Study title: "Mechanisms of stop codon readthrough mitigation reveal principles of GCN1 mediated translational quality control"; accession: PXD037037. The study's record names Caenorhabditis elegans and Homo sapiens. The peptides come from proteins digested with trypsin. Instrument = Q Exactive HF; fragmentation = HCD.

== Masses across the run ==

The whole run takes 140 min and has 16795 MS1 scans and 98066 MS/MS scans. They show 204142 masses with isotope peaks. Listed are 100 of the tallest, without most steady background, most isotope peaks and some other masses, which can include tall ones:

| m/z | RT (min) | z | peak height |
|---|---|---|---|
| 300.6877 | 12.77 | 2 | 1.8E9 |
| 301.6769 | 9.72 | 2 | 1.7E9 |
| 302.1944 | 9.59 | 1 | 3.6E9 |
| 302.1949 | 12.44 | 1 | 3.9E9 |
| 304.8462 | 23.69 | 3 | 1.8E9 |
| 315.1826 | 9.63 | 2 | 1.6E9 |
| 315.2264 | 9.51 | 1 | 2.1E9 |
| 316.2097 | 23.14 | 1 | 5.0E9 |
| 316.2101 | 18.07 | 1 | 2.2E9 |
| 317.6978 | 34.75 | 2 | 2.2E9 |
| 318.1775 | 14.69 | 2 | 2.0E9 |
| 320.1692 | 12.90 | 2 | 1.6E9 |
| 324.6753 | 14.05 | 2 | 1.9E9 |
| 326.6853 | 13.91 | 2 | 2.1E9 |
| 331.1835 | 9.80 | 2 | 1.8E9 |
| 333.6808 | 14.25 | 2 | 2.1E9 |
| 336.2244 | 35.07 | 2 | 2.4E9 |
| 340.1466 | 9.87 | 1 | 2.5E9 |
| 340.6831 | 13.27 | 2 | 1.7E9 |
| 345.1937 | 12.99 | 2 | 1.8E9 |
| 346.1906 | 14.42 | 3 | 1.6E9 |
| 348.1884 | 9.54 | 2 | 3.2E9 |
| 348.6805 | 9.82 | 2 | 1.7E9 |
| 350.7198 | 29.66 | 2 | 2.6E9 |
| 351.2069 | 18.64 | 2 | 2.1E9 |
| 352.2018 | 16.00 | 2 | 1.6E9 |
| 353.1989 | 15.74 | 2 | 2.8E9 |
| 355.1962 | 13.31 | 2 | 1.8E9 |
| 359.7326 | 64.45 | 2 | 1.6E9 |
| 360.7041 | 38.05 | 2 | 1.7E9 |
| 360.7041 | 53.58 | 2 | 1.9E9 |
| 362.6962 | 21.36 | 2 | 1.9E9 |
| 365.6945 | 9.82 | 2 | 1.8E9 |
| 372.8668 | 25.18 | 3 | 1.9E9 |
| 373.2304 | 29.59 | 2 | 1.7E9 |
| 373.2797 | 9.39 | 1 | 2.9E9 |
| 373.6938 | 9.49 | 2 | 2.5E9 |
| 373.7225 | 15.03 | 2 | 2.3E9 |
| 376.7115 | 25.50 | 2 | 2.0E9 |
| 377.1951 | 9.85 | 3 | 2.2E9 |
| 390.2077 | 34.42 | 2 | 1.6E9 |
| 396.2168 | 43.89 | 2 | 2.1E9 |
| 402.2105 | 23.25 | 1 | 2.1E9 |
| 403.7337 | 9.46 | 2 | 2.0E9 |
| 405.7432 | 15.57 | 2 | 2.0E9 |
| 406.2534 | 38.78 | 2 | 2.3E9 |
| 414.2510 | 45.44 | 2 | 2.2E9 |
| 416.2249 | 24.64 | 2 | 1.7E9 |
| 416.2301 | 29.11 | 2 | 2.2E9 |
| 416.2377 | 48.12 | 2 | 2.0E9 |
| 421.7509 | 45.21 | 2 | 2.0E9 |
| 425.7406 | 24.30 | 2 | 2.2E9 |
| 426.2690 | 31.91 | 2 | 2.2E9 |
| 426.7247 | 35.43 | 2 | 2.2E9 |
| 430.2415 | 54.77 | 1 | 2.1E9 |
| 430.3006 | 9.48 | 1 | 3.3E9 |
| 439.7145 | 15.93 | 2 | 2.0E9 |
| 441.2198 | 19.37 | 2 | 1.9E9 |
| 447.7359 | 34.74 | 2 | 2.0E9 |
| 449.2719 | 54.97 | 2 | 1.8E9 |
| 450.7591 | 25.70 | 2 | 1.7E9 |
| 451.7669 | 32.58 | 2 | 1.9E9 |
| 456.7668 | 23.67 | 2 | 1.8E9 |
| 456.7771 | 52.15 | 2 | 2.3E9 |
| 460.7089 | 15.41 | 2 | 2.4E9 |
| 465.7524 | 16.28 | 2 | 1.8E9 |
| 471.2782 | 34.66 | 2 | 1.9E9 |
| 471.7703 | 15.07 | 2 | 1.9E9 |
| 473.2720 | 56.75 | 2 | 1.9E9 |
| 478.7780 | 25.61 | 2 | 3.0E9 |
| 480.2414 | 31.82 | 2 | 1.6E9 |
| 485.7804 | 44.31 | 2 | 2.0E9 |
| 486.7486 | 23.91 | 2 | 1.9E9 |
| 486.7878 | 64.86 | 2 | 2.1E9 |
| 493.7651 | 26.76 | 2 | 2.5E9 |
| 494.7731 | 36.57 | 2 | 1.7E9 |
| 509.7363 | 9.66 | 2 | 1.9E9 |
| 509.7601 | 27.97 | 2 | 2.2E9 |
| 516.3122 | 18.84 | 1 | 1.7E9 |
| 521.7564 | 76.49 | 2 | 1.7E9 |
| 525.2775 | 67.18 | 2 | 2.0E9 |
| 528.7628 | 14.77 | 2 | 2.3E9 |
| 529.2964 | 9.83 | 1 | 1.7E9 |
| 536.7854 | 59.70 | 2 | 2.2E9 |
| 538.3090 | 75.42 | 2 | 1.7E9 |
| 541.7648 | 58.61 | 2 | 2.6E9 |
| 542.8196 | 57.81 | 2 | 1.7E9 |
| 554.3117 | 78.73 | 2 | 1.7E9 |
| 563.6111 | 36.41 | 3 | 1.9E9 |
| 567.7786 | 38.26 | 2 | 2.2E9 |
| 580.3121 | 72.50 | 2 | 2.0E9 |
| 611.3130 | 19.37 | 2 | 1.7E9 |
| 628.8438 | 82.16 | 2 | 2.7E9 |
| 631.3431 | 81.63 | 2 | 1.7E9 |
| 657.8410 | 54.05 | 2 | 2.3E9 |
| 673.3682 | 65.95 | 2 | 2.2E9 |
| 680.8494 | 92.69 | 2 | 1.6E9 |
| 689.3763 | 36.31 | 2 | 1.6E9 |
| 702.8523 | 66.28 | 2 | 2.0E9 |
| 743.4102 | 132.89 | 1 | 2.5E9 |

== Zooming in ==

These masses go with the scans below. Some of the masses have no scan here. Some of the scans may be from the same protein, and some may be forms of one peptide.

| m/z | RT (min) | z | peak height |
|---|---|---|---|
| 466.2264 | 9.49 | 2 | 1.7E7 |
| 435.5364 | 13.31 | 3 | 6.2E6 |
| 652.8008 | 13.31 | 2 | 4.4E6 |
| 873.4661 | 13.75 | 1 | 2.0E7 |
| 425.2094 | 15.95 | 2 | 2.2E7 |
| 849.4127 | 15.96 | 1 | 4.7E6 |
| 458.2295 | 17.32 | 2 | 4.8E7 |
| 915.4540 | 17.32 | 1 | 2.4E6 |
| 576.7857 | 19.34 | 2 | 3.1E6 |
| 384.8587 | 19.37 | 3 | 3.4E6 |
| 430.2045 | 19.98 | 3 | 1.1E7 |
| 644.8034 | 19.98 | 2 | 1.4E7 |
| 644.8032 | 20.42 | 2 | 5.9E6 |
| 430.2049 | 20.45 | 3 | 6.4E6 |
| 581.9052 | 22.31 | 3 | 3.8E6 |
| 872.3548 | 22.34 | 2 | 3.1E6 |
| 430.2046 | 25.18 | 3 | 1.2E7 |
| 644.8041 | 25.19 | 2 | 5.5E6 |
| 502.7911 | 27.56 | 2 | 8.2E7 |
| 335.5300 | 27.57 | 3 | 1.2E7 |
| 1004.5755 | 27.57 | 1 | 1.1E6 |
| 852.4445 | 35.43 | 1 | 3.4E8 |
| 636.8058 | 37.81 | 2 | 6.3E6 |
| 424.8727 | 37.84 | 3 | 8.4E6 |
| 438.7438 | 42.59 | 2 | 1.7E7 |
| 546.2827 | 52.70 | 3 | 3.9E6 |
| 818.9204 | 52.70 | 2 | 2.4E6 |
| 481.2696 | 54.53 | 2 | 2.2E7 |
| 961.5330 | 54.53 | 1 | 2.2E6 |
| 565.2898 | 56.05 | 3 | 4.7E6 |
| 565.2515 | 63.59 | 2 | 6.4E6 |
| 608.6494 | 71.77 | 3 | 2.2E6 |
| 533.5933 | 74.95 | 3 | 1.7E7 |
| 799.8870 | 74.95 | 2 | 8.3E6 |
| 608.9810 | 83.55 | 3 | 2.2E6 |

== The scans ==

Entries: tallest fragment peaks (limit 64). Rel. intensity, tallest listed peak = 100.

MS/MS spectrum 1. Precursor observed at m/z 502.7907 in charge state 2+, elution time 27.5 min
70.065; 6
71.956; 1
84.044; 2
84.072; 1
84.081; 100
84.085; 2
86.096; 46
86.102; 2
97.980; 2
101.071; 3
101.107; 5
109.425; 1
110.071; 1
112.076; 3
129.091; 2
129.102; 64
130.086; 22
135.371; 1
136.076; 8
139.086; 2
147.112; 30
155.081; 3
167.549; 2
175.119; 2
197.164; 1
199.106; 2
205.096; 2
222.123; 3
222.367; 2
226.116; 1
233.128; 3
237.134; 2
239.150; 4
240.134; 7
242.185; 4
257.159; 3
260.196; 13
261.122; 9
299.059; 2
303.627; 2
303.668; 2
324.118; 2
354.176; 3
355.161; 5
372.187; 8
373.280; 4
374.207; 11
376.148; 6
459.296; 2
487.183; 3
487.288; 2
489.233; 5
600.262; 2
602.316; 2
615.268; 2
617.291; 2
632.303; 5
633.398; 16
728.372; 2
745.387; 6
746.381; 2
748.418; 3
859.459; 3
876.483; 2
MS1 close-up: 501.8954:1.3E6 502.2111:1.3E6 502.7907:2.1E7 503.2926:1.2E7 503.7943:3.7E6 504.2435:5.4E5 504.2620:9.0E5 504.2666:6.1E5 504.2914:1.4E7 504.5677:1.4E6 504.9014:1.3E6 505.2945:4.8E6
Matches: {"KQDPYLLK": "99%"}
Peak assignments: 84.081 Imm-K-NH3, 129.102 y1-H2O+, 86.096 Imm-L/I, 147.112 y1+, 130.086 y1-NH3+, 633.398 y5+, 260.196 y2+, 374.207 internal PYL, 261.122 internal PY, 136.076 Imm-Y, 372.187 b3+, 240.134 b2-NH3+, 70.065 Imm-P, 376.148 internal DPY, 745.387 b6+, 101.107 a1+, 355.161 b3-NH3+, 489.233 internal DPYL, 632.303 b5+, 239.150 b2-H2O+, 242.185 y2-H2O+, 373.280 y3+, 748.418 y6+, 859.459 y7-NH3+, 257.159 b2+, 233.128 internal PY-CO, 354.176 b3-H2O+, 101.071 Imm-Q, 84.044 Imm-Q-NH3, 487.288 internal PYLL, 876.483 y7+, 226.116 b4-H2O++

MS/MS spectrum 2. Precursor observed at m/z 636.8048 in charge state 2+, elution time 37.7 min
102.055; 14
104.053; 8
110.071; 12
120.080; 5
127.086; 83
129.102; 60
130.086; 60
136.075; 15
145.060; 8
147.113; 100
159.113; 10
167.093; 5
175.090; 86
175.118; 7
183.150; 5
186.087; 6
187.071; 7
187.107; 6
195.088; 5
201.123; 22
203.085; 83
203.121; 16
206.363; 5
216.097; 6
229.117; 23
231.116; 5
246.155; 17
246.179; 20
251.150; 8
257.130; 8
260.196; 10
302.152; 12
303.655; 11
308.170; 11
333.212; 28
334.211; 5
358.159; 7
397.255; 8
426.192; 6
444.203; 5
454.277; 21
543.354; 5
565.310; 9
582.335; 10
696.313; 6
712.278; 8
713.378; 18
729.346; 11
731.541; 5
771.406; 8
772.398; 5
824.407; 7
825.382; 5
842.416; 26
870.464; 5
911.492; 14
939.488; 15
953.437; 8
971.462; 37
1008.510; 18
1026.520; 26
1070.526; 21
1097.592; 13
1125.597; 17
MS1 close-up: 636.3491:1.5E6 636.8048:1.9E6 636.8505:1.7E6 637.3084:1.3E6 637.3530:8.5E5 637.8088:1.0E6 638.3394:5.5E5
Matches: {"AMVEEMQGHLK": "99%"}
Peak assignments: 147.113 y1+, 175.090 a2+, 203.085 b2+, 129.102 y1-H2O+, 130.086 y1-NH3+, 971.462 y8+, 842.416 y7+, 229.117 internal VE, 201.123 internal VE-CO, 1070.526 y9+, 454.277 y4+, 713.378 y6+, 203.121 internal MV-CO, 102.055 Imm-E, 110.071 Imm-H, 302.152 b3+, 308.170 internal GHL, 260.196 y2+, 582.335 y5+, 565.310 y5-NH3+, 251.150 internal HL, 104.053 Imm-M, 397.255 y3+, 824.407 y7-H2O+, 358.159 internal VEE, 186.087 internal QG, 825.382 y7-NH3+, 195.088 internal GH, 167.093 internal GH-CO, 231.116 internal MV

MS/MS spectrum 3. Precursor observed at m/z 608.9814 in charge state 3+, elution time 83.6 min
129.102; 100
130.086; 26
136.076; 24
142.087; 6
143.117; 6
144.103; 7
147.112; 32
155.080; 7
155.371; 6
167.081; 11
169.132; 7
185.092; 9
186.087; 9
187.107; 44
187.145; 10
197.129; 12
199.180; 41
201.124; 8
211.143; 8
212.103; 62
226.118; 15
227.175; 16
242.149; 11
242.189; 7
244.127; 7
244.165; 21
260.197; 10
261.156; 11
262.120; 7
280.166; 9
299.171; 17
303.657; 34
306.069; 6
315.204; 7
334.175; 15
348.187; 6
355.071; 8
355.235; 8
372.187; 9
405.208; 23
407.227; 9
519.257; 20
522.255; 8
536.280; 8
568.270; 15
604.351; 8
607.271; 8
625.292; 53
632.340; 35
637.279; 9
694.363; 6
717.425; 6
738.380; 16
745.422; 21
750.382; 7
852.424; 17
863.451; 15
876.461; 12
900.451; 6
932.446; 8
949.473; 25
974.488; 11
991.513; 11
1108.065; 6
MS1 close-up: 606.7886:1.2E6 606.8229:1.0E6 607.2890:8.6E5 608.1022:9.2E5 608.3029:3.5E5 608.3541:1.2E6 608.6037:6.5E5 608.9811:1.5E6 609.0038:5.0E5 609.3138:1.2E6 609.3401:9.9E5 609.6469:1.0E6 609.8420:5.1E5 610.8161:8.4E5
Matches: {"FK(cm)GQILMPNIGYGSNK": "75%"}
Peak assignments: 129.102 y1-H2O+, 625.292 y6+, 632.340 b5+, 147.112 y1+, 130.086 y1-NH3+, 949.473 y9+, 136.076 Imm-Y, 405.208 y4+, 745.422 b6+, 519.257 b4+, 852.424 y8+, 299.171 internal GQI, 738.380 y7+, 334.175 b2+, 568.270 y5+, 876.461 b7+, 261.156 y2+, 372.187 internal K(cm)GQ, 932.446 y9-NH3+, 355.235 internal QIL, 244.127 y2-NH3+, 717.425 a6+, 348.187 y3+

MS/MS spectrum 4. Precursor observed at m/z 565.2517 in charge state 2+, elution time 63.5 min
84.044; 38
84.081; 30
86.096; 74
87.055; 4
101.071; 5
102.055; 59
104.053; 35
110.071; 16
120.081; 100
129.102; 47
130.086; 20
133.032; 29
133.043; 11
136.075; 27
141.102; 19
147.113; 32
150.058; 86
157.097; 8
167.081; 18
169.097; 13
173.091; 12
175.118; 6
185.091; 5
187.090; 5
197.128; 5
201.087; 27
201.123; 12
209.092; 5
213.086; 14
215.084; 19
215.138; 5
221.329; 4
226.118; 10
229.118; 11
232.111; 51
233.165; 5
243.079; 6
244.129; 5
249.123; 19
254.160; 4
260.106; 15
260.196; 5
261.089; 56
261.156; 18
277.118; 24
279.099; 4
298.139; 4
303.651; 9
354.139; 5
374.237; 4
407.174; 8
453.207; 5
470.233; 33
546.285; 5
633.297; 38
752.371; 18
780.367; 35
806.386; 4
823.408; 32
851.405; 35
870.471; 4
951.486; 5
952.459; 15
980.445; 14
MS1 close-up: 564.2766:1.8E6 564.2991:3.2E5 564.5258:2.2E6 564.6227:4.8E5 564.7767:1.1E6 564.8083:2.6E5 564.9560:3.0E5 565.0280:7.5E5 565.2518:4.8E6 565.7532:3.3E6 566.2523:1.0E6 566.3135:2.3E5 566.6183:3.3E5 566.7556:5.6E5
Matches: {"RPTDYFAEM": "99%"}
Peak assignments: 120.081 Imm-F, 150.058 y1+, 102.055 Imm-E, 261.089 y2-H2O+, 84.044 Imm-E-H2O, 633.297 b5+, 851.405 b7+, 780.367 b6+, 104.053 Imm-M, 470.233 b4+, 823.408 a7+, 136.075 Imm-Y, 752.371 a6+, 980.445 b8+, 453.207 b4-NH3+, 254.160 b2+, 279.099 y2+

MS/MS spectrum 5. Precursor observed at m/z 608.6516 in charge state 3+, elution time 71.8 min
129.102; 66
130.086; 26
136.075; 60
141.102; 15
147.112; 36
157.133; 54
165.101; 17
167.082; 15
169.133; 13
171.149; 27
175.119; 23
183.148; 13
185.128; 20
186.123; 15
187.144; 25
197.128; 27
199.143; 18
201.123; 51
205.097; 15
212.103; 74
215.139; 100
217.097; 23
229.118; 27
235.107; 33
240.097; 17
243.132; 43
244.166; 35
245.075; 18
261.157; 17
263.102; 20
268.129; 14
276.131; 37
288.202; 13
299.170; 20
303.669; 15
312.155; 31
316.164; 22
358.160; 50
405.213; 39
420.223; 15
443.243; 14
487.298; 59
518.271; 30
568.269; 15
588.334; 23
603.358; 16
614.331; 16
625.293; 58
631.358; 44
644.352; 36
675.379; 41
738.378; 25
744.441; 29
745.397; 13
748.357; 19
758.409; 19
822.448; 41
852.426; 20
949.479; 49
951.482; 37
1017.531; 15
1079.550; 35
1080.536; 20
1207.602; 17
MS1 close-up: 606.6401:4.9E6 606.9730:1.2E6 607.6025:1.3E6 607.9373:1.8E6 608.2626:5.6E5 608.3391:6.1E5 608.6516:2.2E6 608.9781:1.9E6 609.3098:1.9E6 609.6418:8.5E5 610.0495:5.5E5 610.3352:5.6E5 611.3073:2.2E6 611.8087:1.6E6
Matches: {"(cam)-FKGQILMPNIGYGSNK": "60%", "FK(cam)GQILMPNIGYGSNK": "30%"}
Peak assignments (first sequence): 129.102 y1-H2O+, 136.075 Imm-Y, 625.293 y6+, 949.479 y9+, 631.358 b5+, 405.213 y4+, 276.131 y5-NH3++, 147.112 y1+, 518.271 b4+, 744.441 b6+, 130.086 y1-NH3+, 738.378 y7+, 316.164 b2-NH3+, 299.170 internal GQI, 852.426 y8+, 261.157 y2+, 603.358 a5+, 614.331 b5-NH3+, 568.269 y5+, 205.097 b1+

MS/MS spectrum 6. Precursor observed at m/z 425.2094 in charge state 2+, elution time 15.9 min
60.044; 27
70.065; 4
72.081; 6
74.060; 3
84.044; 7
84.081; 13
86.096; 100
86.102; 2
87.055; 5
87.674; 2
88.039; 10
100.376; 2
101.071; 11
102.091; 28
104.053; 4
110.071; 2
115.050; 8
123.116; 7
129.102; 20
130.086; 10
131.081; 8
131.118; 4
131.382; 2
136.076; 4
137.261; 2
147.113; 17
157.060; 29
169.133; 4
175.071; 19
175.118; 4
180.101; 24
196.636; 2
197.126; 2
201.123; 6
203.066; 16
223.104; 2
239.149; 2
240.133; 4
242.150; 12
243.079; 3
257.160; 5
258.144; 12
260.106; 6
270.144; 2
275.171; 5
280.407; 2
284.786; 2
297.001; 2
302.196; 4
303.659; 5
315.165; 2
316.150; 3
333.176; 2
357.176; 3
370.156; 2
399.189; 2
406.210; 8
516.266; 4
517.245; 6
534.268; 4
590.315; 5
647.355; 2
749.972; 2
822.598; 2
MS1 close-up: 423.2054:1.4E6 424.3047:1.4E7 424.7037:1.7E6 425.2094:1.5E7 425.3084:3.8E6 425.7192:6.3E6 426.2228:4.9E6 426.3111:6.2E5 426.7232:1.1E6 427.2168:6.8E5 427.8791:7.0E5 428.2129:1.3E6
Matches: {"SDLQMQK": "99%"}
Peak assignments: 86.096 Imm-L/I, 60.044 a1+, 129.102 y1-H2O+, 175.071 a2+, 147.113 y1+, 203.066 b2+, 84.081 Imm-K-NH3, 258.144 y2-NH3+, 242.150 internal LQ, 101.071 Imm-Q, 88.039 Imm-D, 130.086 y1-NH3+, 406.210 y3+, 84.044 Imm-Q-NH3, 260.106 internal QM, 517.245 y4-NH3+, 257.160 y2-H2O+, 275.171 y2+, 104.053 Imm-M, 534.268 y4+, 316.150 b3+, 357.176 internal DLQ, 647.355 y5+

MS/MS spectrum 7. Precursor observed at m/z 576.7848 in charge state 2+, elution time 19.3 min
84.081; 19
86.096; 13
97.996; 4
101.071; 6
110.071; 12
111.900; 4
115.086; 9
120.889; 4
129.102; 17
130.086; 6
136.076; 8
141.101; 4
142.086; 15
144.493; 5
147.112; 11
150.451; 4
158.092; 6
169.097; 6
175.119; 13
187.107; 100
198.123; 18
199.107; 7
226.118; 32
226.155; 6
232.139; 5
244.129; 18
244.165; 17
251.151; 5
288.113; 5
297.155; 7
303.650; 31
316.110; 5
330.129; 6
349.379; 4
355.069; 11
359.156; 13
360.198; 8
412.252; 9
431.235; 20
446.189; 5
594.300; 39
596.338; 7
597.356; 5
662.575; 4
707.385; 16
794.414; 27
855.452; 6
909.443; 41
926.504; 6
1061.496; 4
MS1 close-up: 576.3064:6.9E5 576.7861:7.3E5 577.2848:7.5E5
Matches: {"GK(cm)DSLYAQGR": "75%"}
Peak assignments: 909.443 y8+, 594.300 y5+, 226.118 b2-H2O+, 794.414 y7+, 431.235 y4+, 244.129 b2+, 707.385 y6+, 359.156 b3+, 175.119 y1+, 86.096 Imm-L/I, 136.076 Imm-Y, 360.198 y3+, 158.092 y1-NH3+, 101.071 Imm-Q, 232.139 y2+, 446.189 b4+

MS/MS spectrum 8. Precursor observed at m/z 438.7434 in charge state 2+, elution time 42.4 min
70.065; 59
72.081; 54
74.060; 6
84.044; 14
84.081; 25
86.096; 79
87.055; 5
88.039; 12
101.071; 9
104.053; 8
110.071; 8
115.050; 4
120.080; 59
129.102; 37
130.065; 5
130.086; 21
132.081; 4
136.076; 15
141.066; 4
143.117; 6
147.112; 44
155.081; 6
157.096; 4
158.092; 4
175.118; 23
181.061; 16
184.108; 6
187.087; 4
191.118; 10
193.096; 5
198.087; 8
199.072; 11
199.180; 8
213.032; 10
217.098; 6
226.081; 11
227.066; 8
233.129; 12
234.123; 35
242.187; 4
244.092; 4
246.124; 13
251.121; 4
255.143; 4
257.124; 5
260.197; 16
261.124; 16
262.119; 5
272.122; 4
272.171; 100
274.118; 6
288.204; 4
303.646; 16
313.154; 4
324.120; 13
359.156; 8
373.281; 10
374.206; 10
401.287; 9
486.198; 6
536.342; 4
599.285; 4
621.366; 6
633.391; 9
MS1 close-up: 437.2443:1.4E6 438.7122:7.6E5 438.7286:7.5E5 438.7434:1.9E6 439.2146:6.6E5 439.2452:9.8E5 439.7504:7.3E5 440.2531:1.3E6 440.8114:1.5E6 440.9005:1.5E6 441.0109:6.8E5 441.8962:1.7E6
Relative to scan 1, the neutral mass is about 128.09 Da lighter. Shared peaks include that scan's y1+, y2+, y3+ and y5+. Moved by the same mass: that scan's b3+ to 244.092 (b2+ here).
Matches: {"QDPYLLK": "98%"}
Peak assignments: 86.096 Imm-L/I, 70.065 Imm-P, 147.112 y1+, 129.102 y1-H2O+, 84.081 Imm-K-NH3, 130.086 y1-NH3+, 260.197 y2+, 136.076 Imm-Y, 84.044 Imm-Q-NH3, 324.120 b3-NH3+, 88.039 Imm-D, 226.081 b2-H2O+, 374.206 internal PYL, 373.281 y3+, 101.071 a1+, 633.391 y5+, 227.066 b2-NH3+, 486.198 b4-H2O+, 242.187 y2-H2O+, 599.285 b5-H2O+, 244.092 b2+, 536.342 y4+, 313.154 a3+

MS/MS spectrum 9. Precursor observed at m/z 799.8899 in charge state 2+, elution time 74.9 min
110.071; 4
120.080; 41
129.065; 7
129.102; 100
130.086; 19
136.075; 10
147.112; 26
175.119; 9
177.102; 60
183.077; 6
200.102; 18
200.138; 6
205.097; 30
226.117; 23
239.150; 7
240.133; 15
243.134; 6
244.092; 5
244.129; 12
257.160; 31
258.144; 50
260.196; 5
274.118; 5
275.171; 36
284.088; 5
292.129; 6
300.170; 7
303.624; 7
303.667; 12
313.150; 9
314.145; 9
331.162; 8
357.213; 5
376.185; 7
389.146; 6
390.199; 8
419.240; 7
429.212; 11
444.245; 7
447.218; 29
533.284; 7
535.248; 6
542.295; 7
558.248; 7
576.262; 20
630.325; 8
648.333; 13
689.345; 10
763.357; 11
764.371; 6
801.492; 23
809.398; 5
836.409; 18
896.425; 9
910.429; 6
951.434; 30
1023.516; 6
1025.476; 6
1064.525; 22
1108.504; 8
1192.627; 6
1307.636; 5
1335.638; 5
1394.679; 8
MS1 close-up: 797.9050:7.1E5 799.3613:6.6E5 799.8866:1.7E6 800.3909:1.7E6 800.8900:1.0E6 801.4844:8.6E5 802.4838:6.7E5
Matches: {"GFSDKLDFLEGDQK": "99%"}
Peak assignments: 129.102 y1-H2O+, 177.102 a2+, 258.144 y2-NH3+, 120.080 Imm-F, 275.171 y2+, 257.160 y2-H2O+, 205.097 b2+, 951.434 y8+, 447.218 y4+, 147.112 y1+, 1064.525 y9+, 576.262 y5+, 130.086 y1-NH3+, 836.409 y7+, 648.333 b6+, 244.129 internal DK, 429.212 y4-H2O+, 763.357 b7+, 689.345 y6+, 313.150 internal SDK-H2O, 331.162 internal SDK, 630.325 b6-H2O+, 1394.679 y12+, 390.199 y3+, 376.185 internal LDF, 558.248 y5-H2O+, 444.245 internal SDKL, 292.129 b3+, 243.134 internal LE, 1023.516 b9+, 535.248 b5+, 389.146 b4-H2O+, 1192.627 y10+, 910.429 b8+, 357.213 internal DKL, 274.118 b3-H2O+, 1307.636 y11+, 244.092 internal DQ

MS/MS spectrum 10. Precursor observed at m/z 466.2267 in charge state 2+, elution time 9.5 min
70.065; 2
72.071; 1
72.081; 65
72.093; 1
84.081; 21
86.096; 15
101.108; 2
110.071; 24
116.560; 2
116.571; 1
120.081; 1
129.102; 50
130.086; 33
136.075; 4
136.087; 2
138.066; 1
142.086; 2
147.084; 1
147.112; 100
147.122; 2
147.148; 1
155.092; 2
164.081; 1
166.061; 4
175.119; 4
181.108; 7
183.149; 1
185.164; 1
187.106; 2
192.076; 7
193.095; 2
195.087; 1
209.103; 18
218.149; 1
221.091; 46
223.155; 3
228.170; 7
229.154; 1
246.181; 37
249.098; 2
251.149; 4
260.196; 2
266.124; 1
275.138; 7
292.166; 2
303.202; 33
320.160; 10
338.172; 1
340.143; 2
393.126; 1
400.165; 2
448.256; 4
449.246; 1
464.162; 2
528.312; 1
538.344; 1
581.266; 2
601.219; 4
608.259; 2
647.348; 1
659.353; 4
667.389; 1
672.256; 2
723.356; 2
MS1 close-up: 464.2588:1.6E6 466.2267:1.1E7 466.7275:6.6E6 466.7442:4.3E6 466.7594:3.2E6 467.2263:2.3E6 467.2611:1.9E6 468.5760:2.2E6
Matches: {"AHMM(ox)NAIK": "95%"}
Peak assignments: 147.112 y1+, 129.102 y1-H2O+, 130.086 y1-NH3+, 110.071 Imm-H, 84.081 Imm-K-NH3, 209.103 b2+, 86.096 Imm-L/I, 181.108 a2+, 659.353 y6-CH4SO+, 601.219 b5+, 464.162 internal MM(ox)NA, 340.143 b3+, 260.196 y2+, 101.108 Imm-K, 672.256 b6+, 608.259 b6-CH4SO+, 723.356 y6+, 528.312 y5-CH4SO+, 393.126 internal MM(ox)N

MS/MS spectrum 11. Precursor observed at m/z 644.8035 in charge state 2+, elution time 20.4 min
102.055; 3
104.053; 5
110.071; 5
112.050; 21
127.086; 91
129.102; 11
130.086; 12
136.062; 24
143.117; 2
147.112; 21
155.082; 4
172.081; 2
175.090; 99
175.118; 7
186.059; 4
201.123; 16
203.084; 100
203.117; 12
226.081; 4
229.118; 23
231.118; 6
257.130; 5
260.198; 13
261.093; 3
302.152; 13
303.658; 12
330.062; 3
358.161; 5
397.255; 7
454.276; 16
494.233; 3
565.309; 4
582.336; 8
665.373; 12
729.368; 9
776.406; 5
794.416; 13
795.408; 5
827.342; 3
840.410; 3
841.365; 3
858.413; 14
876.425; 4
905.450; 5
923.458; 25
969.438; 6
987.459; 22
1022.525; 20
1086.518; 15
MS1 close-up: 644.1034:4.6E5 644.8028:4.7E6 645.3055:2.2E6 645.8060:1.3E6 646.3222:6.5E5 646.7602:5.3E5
Relative to scan 2, the neutral mass is about 16.00 Da heavier. Recurring here: that scan's b2+, b3+, y1+, y2+, y3+, y4+ and y5+. Shifted by that mass: scan 2's y6+ to 729.368, y7+ to 858.413, y8+ to 987.459, y9+ to 1086.518.
Matches: {"AMVEEM(ox)QGHLK": "99%"}
Peak assignments: 203.084 b2+, 175.090 a2+, 923.458 y8-CH4SO+, 229.118 internal VE, 987.459 y8+, 147.112 y1+, 1022.525 y9-CH4SO+, 201.123 internal VE-CO, 454.276 y4+, 1086.518 y9+, 858.413 y7+, 260.198 y2+, 302.152 b3+, 794.416 y7-CH4SO+, 130.086 y1-NH3+, 665.373 y6-CH4SO+, 129.102 y1-H2O+, 729.368 y6+, 582.336 y5+, 397.255 y3+, 969.438 y8-H2O+, 358.161 internal VEE, 110.071 Imm-H, 104.053 Imm-M, 565.309 y5-NH3+, 494.233 y8++, 840.410 y7-H2O+, 102.055 Imm-E

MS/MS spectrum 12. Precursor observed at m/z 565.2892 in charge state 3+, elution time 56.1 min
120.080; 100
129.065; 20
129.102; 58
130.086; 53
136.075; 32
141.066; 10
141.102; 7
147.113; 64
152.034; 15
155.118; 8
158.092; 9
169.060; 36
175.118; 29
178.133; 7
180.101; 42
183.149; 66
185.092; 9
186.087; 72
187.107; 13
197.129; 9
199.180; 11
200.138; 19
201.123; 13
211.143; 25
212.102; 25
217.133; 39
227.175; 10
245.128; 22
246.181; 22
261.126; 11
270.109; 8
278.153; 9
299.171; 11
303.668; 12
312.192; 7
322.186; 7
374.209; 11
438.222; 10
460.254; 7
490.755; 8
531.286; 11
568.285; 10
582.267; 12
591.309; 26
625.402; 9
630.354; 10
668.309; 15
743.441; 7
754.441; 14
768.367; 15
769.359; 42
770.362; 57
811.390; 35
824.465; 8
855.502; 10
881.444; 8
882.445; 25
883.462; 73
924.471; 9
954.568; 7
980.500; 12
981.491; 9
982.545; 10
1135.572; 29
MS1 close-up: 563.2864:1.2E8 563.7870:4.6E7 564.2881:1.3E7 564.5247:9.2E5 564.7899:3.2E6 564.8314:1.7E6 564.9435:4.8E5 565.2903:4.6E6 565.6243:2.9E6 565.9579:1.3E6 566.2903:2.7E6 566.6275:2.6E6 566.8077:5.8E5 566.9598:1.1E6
Matches: {"GQILM(ox)PNIGYGSNK(cm)K": "70%"}
Peak assignments: 883.462 b8+, 186.087 b2+, 147.113 y1+, 129.102 y1-H2O+, 130.086 y1-NH3+, 169.060 b2-NH3+, 811.390 y7+, 136.075 Imm-Y, 1135.572 y10+, 591.309 y5+, 374.209 internal ILM(ox), 299.171 b3+, 568.285 y10++, 158.092 a2+, 924.471 y8+

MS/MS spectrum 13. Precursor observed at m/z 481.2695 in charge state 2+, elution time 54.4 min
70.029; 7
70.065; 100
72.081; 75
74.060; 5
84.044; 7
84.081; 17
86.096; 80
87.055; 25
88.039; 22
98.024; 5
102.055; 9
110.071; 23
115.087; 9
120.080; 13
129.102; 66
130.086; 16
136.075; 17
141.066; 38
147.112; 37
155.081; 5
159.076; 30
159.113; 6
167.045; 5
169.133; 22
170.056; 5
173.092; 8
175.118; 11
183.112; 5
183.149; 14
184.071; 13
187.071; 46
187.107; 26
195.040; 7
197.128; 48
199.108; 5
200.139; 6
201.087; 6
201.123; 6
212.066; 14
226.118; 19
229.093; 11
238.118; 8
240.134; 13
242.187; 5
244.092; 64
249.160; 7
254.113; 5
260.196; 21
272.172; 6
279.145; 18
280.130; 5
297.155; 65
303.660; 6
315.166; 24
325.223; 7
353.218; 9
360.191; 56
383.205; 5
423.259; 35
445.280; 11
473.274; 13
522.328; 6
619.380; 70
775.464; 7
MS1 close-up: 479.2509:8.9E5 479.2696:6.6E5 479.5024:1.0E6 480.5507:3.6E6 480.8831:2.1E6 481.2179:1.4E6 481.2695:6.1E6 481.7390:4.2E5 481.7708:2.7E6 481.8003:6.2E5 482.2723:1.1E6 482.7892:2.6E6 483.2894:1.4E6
Matches: {"ADGVPVYLK": "99%"}
Peak assignments: 70.065 Imm-P, 86.096 Imm-L/I, 72.081 Imm-V, 619.380 y5+, 129.102 y1-H2O+, 244.092 b3+, 360.191 internal PVY, 197.128 internal VP, 187.071 b2+, 147.112 y1+, 423.259 y3+, 159.076 a2+, 169.133 internal VP-CO, 88.039 Imm-D, 260.196 y2+, 136.075 Imm-Y, 84.081 Imm-K-NH3, 130.086 y1-NH3+, 473.274 internal PVYL, 353.218 internal GVPV, 775.464 y7+, 522.328 y4+, 242.187 y2-H2O+

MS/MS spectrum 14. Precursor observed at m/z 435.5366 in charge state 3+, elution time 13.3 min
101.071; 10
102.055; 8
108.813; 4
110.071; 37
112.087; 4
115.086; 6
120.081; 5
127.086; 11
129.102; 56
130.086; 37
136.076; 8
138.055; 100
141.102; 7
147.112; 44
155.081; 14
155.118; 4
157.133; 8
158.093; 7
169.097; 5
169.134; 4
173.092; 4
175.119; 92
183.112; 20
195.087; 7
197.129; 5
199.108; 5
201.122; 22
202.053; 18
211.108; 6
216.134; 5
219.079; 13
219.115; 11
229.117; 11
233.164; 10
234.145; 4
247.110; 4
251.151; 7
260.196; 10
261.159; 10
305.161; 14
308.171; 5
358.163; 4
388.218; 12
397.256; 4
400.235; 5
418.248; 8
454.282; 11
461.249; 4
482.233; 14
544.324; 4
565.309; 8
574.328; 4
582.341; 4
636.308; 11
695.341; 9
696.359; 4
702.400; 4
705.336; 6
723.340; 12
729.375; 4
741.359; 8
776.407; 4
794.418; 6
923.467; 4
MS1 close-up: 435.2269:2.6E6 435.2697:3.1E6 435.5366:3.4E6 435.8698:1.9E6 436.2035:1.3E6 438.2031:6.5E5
Compared with scan 11, the neutral mass is about 16.00 Da heavier. Recurring here: that scan's y1+, y2+, y3+, y4+, y5+ and y6+. Moved by the same mass: that scan's b2+ to 219.079.
Matches: {"AM(ox)VEEM(ox)QGHLK": "99%"}
Peak assignments: 129.102 y1-H2O+, 147.112 y1+, 130.086 y1-NH3+, 110.071 Imm-H, 155.081 b2-CH4SO+, 219.079 b2+, 454.282 y4+, 260.196 y2+, 101.071 Imm-Q, 102.055 Imm-E, 565.309 y5-NH3+, 794.418 y7-CH4SO+, 308.171 internal GHL, 358.163 internal VEE, 397.256 y3+, 729.375 y6+, 582.341 y5+

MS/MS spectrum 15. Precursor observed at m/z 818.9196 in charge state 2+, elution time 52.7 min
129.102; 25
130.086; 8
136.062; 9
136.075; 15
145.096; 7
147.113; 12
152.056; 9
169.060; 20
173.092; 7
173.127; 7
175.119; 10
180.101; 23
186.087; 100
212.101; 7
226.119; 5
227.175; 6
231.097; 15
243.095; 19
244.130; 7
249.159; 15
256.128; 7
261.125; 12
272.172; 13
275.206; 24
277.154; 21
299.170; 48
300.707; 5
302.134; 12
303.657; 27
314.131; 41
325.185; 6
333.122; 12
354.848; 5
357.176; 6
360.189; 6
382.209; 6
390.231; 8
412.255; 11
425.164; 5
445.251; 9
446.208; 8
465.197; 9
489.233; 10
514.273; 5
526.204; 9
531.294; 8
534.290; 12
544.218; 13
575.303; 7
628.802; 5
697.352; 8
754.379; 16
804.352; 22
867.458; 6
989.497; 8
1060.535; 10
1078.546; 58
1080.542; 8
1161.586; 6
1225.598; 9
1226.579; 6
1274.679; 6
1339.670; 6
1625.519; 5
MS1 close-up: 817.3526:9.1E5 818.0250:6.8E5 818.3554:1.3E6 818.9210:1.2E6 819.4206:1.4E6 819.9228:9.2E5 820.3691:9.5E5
Matches: {"GQILM(ox)PNIGYGSN(deam)KK": "98%"}
Peak assignments: 186.087 b2+, 1078.546 y10+, 299.170 b3+, 129.102 y1-H2O+, 275.206 y2+, 169.060 b2-NH3+, 754.379 y7+, 136.075 Imm-Y, 534.290 y5+, 147.113 y1+, 261.125 internal LM(ox), 412.255 b4+, 1060.535 y10-H2O+, 1225.598 y11+, 130.086 y1-NH3+, 697.352 y6+, 390.231 y3+, 244.130 internal N(deam)K, 212.101 internal PN, 382.209 internal PNIG, 867.458 y8+, 1161.586 y11-CH4SO+, 1274.679 y12-CH4SO+, 325.185 internal PNI, 227.175 internal IL

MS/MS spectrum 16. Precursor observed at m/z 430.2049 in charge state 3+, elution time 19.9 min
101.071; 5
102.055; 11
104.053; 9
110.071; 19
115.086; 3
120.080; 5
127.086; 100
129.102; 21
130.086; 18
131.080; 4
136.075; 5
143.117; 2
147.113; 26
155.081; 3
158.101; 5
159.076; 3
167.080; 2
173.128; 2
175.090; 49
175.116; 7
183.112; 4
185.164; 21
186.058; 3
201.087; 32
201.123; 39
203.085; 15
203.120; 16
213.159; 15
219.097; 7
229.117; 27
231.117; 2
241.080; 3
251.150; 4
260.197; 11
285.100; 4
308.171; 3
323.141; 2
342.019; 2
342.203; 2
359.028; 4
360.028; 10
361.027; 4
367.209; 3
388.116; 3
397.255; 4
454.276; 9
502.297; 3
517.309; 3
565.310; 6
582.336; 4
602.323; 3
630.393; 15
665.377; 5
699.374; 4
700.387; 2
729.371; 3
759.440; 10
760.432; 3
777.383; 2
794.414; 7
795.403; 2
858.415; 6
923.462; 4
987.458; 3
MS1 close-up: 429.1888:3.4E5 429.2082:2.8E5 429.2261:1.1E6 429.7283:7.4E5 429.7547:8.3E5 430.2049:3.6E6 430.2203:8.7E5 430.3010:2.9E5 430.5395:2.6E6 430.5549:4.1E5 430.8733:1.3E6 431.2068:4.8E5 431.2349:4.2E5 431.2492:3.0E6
Same neutral mass as scan 11, in a different charge state and at about the same time. The peaks in common include that scan's y1+, y2+, y3+, y4+, y5+, y6+, y7+ and y8+.
Matches: {"AMVEEM(ox)QGHLK": "99%"}
Peak assignments: 175.090 a2+, 147.113 y1+, 129.102 y1-H2O+, 110.071 Imm-H, 130.086 y1-NH3+, 203.085 b2+, 102.055 Imm-E, 260.197 y2+, 454.276 y4+, 104.053 Imm-M, 794.414 y7-CH4SO+, 565.310 y5-NH3+, 858.415 y7+, 101.071 Imm-Q, 665.377 y6-CH4SO+, 397.255 y3+, 923.462 y8-CH4SO+, 582.336 y5+, 308.171 internal GHL, 729.371 y6+, 987.458 y8+

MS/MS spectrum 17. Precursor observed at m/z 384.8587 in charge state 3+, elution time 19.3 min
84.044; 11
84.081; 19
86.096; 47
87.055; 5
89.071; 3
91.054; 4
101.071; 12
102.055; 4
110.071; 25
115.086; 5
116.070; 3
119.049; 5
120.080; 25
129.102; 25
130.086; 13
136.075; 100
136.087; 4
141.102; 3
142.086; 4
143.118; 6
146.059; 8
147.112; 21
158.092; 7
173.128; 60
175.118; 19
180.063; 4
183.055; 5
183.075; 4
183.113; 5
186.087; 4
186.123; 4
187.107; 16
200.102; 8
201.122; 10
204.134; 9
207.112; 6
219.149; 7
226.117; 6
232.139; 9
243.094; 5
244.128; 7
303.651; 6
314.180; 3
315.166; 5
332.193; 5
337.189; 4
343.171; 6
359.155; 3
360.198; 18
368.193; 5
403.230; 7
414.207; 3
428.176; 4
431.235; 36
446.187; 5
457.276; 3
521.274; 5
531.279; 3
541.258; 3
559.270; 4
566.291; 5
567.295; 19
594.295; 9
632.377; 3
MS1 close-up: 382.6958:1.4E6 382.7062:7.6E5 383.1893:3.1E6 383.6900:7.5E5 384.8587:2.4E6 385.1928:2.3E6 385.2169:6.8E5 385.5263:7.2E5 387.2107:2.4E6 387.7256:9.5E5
Matches: {"GK(cm)DSLYAQGR": "70%"}
Peak assignments: 136.075 Imm-Y, 173.128 internal SL-CO, 86.096 Imm-L/I, 431.235 y4+, 175.118 y1+, 360.198 y3+, 101.071 Imm-Q, 84.044 Imm-Q-NH3, 201.122 internal SL, 232.139 y2+, 594.295 y5+, 200.102 internal AQ, 158.092 y1-NH3+, 244.128 b2+, 343.171 y3-NH3+, 226.117 b2-H2O+, 183.113 internal SL-H2O, 446.187 b4+, 186.087 internal QG, 428.176 b4-H2O+, 559.270 b5+, 359.155 b3+, 414.207 y4-NH3+, 541.258 b5-H2O+, 531.279 a5+

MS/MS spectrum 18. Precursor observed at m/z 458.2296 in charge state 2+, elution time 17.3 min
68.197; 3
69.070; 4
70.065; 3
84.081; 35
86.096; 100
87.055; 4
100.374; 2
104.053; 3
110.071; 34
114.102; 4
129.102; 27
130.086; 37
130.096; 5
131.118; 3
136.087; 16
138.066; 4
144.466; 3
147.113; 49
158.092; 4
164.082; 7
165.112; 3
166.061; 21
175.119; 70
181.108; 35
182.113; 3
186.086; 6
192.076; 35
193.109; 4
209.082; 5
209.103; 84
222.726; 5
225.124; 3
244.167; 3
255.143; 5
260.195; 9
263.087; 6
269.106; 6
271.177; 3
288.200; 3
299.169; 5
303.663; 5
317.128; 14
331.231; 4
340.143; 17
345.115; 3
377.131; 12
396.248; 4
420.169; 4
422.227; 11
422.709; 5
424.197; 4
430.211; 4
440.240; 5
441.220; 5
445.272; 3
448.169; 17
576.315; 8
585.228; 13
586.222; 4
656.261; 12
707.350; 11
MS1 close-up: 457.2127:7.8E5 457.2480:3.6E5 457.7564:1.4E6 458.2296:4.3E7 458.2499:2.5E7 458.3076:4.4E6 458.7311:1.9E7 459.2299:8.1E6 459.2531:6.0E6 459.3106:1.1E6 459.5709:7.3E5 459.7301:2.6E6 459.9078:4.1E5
Compared with scan 10, this peptide measures about 15.99 Da lighter. Recurring here: scan 10's b2+, b3+, y1+ and y2+. Shifted by that mass: scan 10's b5+ to 585.228, b6+ to 656.261, y6+ to 707.350.
Matches: {"AHMMNAIK": "99%"}
Peak assignments: 86.096 Imm-L/I, 209.103 b2+, 147.113 y1+, 130.086 y1-NH3+, 181.108 a2+, 84.081 Imm-K-NH3, 110.071 Imm-H, 129.102 y1-H2O+, 340.143 b3+, 448.169 internal MMNA, 317.128 internal MNA, 585.228 b5+, 377.131 internal MMN, 656.261 b6+, 707.350 y6+, 260.195 y2+, 576.315 y5+, 186.086 internal NA, 263.087 internal MM, 269.106 internal HM, 299.169 internal NAI, 422.709 y7++, 430.211 internal MNAI, 331.231 y3+, 158.092 internal NA-CO, 87.055 Imm-N, 104.053 Imm-M, 445.272 y4+, 182.113 a2+ iso1

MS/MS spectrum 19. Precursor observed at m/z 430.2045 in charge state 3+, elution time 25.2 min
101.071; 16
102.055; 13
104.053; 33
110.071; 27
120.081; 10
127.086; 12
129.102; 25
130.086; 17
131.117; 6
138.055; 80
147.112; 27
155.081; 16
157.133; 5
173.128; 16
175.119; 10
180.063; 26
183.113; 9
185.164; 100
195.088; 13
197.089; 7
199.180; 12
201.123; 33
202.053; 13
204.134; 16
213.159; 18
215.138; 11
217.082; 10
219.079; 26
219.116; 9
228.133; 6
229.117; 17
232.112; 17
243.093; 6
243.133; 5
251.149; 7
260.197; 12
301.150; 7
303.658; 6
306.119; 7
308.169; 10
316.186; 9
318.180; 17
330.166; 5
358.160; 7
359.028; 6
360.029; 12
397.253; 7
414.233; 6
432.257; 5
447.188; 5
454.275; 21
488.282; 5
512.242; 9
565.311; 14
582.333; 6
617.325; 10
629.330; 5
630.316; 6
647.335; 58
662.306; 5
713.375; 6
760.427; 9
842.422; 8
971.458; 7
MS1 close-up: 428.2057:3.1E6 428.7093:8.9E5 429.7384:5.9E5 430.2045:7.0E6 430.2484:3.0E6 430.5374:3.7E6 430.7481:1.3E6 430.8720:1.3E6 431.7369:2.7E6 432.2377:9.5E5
The same neutral mass as scan 11, in a different charge state, but 5 min later. A modification may sit on another residue here, which would move the fragments between the two sites. The peaks in common include scan 11's y1+, y2+, y3+, y4+ and y5+.
Matches: {"AM(ox)VEEMQGHLK": "99%"}
Peak assignments: 104.053 Imm-M, 147.112 y1+, 110.071 Imm-H, 219.079 b2+, 129.102 y1-H2O+, 454.275 y4+, 130.086 y1-NH3+, 155.081 b2-CH4SO+, 101.071 Imm-Q, 565.311 y5-NH3+, 102.055 Imm-E, 260.197 y2+, 308.169 internal GHL, 842.422 y7+, 358.160 internal VEE, 971.458 y8+, 397.253 y3+, 713.375 y6+, 582.333 y5+, 447.188 b4+

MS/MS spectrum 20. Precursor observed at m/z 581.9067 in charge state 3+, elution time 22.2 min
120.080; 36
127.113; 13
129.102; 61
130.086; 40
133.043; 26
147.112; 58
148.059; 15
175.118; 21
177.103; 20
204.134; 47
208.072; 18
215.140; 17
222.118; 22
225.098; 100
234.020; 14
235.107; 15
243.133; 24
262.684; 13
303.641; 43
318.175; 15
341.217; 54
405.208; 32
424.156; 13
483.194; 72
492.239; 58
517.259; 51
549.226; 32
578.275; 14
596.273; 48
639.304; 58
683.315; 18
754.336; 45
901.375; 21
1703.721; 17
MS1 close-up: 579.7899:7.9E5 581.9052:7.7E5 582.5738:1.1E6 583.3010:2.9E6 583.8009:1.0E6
Matches: {"SHSGNISC(cam)M(ox)DFSSNGK": "99%"}
Peak assignments: 225.098 b2+, 483.194 b5+, 129.102 y1-H2O+, 639.304 y6+, 147.112 y1+, 492.239 y5+, 596.273 b6+, 204.134 y2+, 754.336 y7+, 130.086 y1-NH3+, 120.080 Imm-F, 405.208 y4+, 133.043 Imm-C(cam), 901.375 y8+, 683.315 b7+, 318.175 y3+, 235.107 internal FS, 578.275 b6-H2O+

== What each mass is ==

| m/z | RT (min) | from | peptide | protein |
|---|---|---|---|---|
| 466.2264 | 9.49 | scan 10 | AHMM(ox)NAIK | EBNA1BP2 |
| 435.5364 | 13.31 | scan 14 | AM(ox)VEEM(ox)QGHLK | TBL2 |
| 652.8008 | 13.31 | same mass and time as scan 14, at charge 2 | AM(ox)VEEM(ox)QGHLK | TBL2 |
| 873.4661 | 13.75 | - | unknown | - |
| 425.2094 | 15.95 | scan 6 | SDLQMQK | EBNA1BP2 |
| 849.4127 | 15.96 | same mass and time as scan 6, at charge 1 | SDLQMQK | EBNA1BP2 |
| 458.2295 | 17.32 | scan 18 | AHMMNAIK | EBNA1BP2 |
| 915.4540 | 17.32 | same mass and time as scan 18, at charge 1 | AHMMNAIK | EBNA1BP2 |
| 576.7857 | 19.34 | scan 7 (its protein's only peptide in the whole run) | GK(cm)DSLYAQGR (uncertain) | RPL36AL, if the peptide is right (rests on one peptide) |
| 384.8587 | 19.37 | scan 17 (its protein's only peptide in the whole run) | GK(cm)DSLYAQGR (uncertain) | RPL36AL, if the peptide is right (rests on one peptide) |
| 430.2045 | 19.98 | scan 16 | AMVEEM(ox)QGHLK | TBL2 |
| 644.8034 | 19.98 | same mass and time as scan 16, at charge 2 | AMVEEM(ox)QGHLK | TBL2 |
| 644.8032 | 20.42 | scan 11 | AMVEEM(ox)QGHLK | TBL2 |
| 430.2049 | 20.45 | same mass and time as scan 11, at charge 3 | AMVEEM(ox)QGHLK | TBL2 |
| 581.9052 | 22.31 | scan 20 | SHSGNISC(cam)M(ox)DFSSNGK | TBL2 |
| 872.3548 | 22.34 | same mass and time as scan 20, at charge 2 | SHSGNISC(cam)M(ox)DFSSNGK | TBL2 |
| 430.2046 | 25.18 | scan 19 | AM(ox)VEEMQGHLK | TBL2 |
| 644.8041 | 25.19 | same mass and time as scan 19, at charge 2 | AM(ox)VEEMQGHLK | TBL2 |
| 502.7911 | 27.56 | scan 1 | KQDPYLLK | TBL2 |
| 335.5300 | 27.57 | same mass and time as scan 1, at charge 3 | KQDPYLLK | TBL2 |
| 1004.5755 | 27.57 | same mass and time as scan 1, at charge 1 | KQDPYLLK | TBL2 |
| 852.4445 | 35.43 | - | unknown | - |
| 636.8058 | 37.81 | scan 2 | AMVEEMQGHLK | TBL2 |
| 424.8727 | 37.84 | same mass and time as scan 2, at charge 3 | AMVEEMQGHLK | TBL2 |
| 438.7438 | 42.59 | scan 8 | QDPYLLK | TBL2 |
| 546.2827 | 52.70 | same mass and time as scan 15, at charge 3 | GQILM(ox)PNIGYGSN(deam)KK | RPL32 |
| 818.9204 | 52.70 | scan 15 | GQILM(ox)PNIGYGSN(deam)KK | RPL32 |
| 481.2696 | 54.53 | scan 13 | ADGVPVYLK | COX7A2L |
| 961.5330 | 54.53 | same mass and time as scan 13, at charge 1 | ADGVPVYLK | COX7A2L |
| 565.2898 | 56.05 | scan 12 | GQILM(ox)PNIGYGSNK(cm)K (uncertain) | RPL32, if the peptide is right |
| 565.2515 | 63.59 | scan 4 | RPTDYFAEM | EBNA1BP2 |
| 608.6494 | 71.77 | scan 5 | (cam)-FKGQILMPNIGYGSNK (site uncertain) | RPL32 |
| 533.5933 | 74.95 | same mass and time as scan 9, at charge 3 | GFSDKLDFLEGDQK | EBNA1BP2 |
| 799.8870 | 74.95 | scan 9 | GFSDKLDFLEGDQK | EBNA1BP2 |
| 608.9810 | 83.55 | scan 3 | FK(cm)GQILMPNIGYGSNK (uncertain) | RPL32, if the peptide is right |

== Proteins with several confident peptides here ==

- Scans 1, 2, 8, 11, 14, 16, 19 and 20: 4 peptides of Transducin beta-like protein 2 (TBL2, Q9Y4P3, Homo sapiens). These scans cover residues 88-103, 315-322 and 407-417 of its 447 residues.
- Scans 4, 6, 9, 10 and 18: 4 peptides of Probable rRNA-processing protein EBP2 (EBNA1BP2, Q99848, Homo sapiens). These scans cover residues 132-140, 143-149, 193-200 and 205-218 of its 306 residues.
- Scans 5 and 15: 2 peptides of Large ribosomal subunit protein eL32 (RPL32, P62910, Homo sapiens). These scans cover residues 49-65 of its 135 residues. Scans 3 and 12 may belong here too.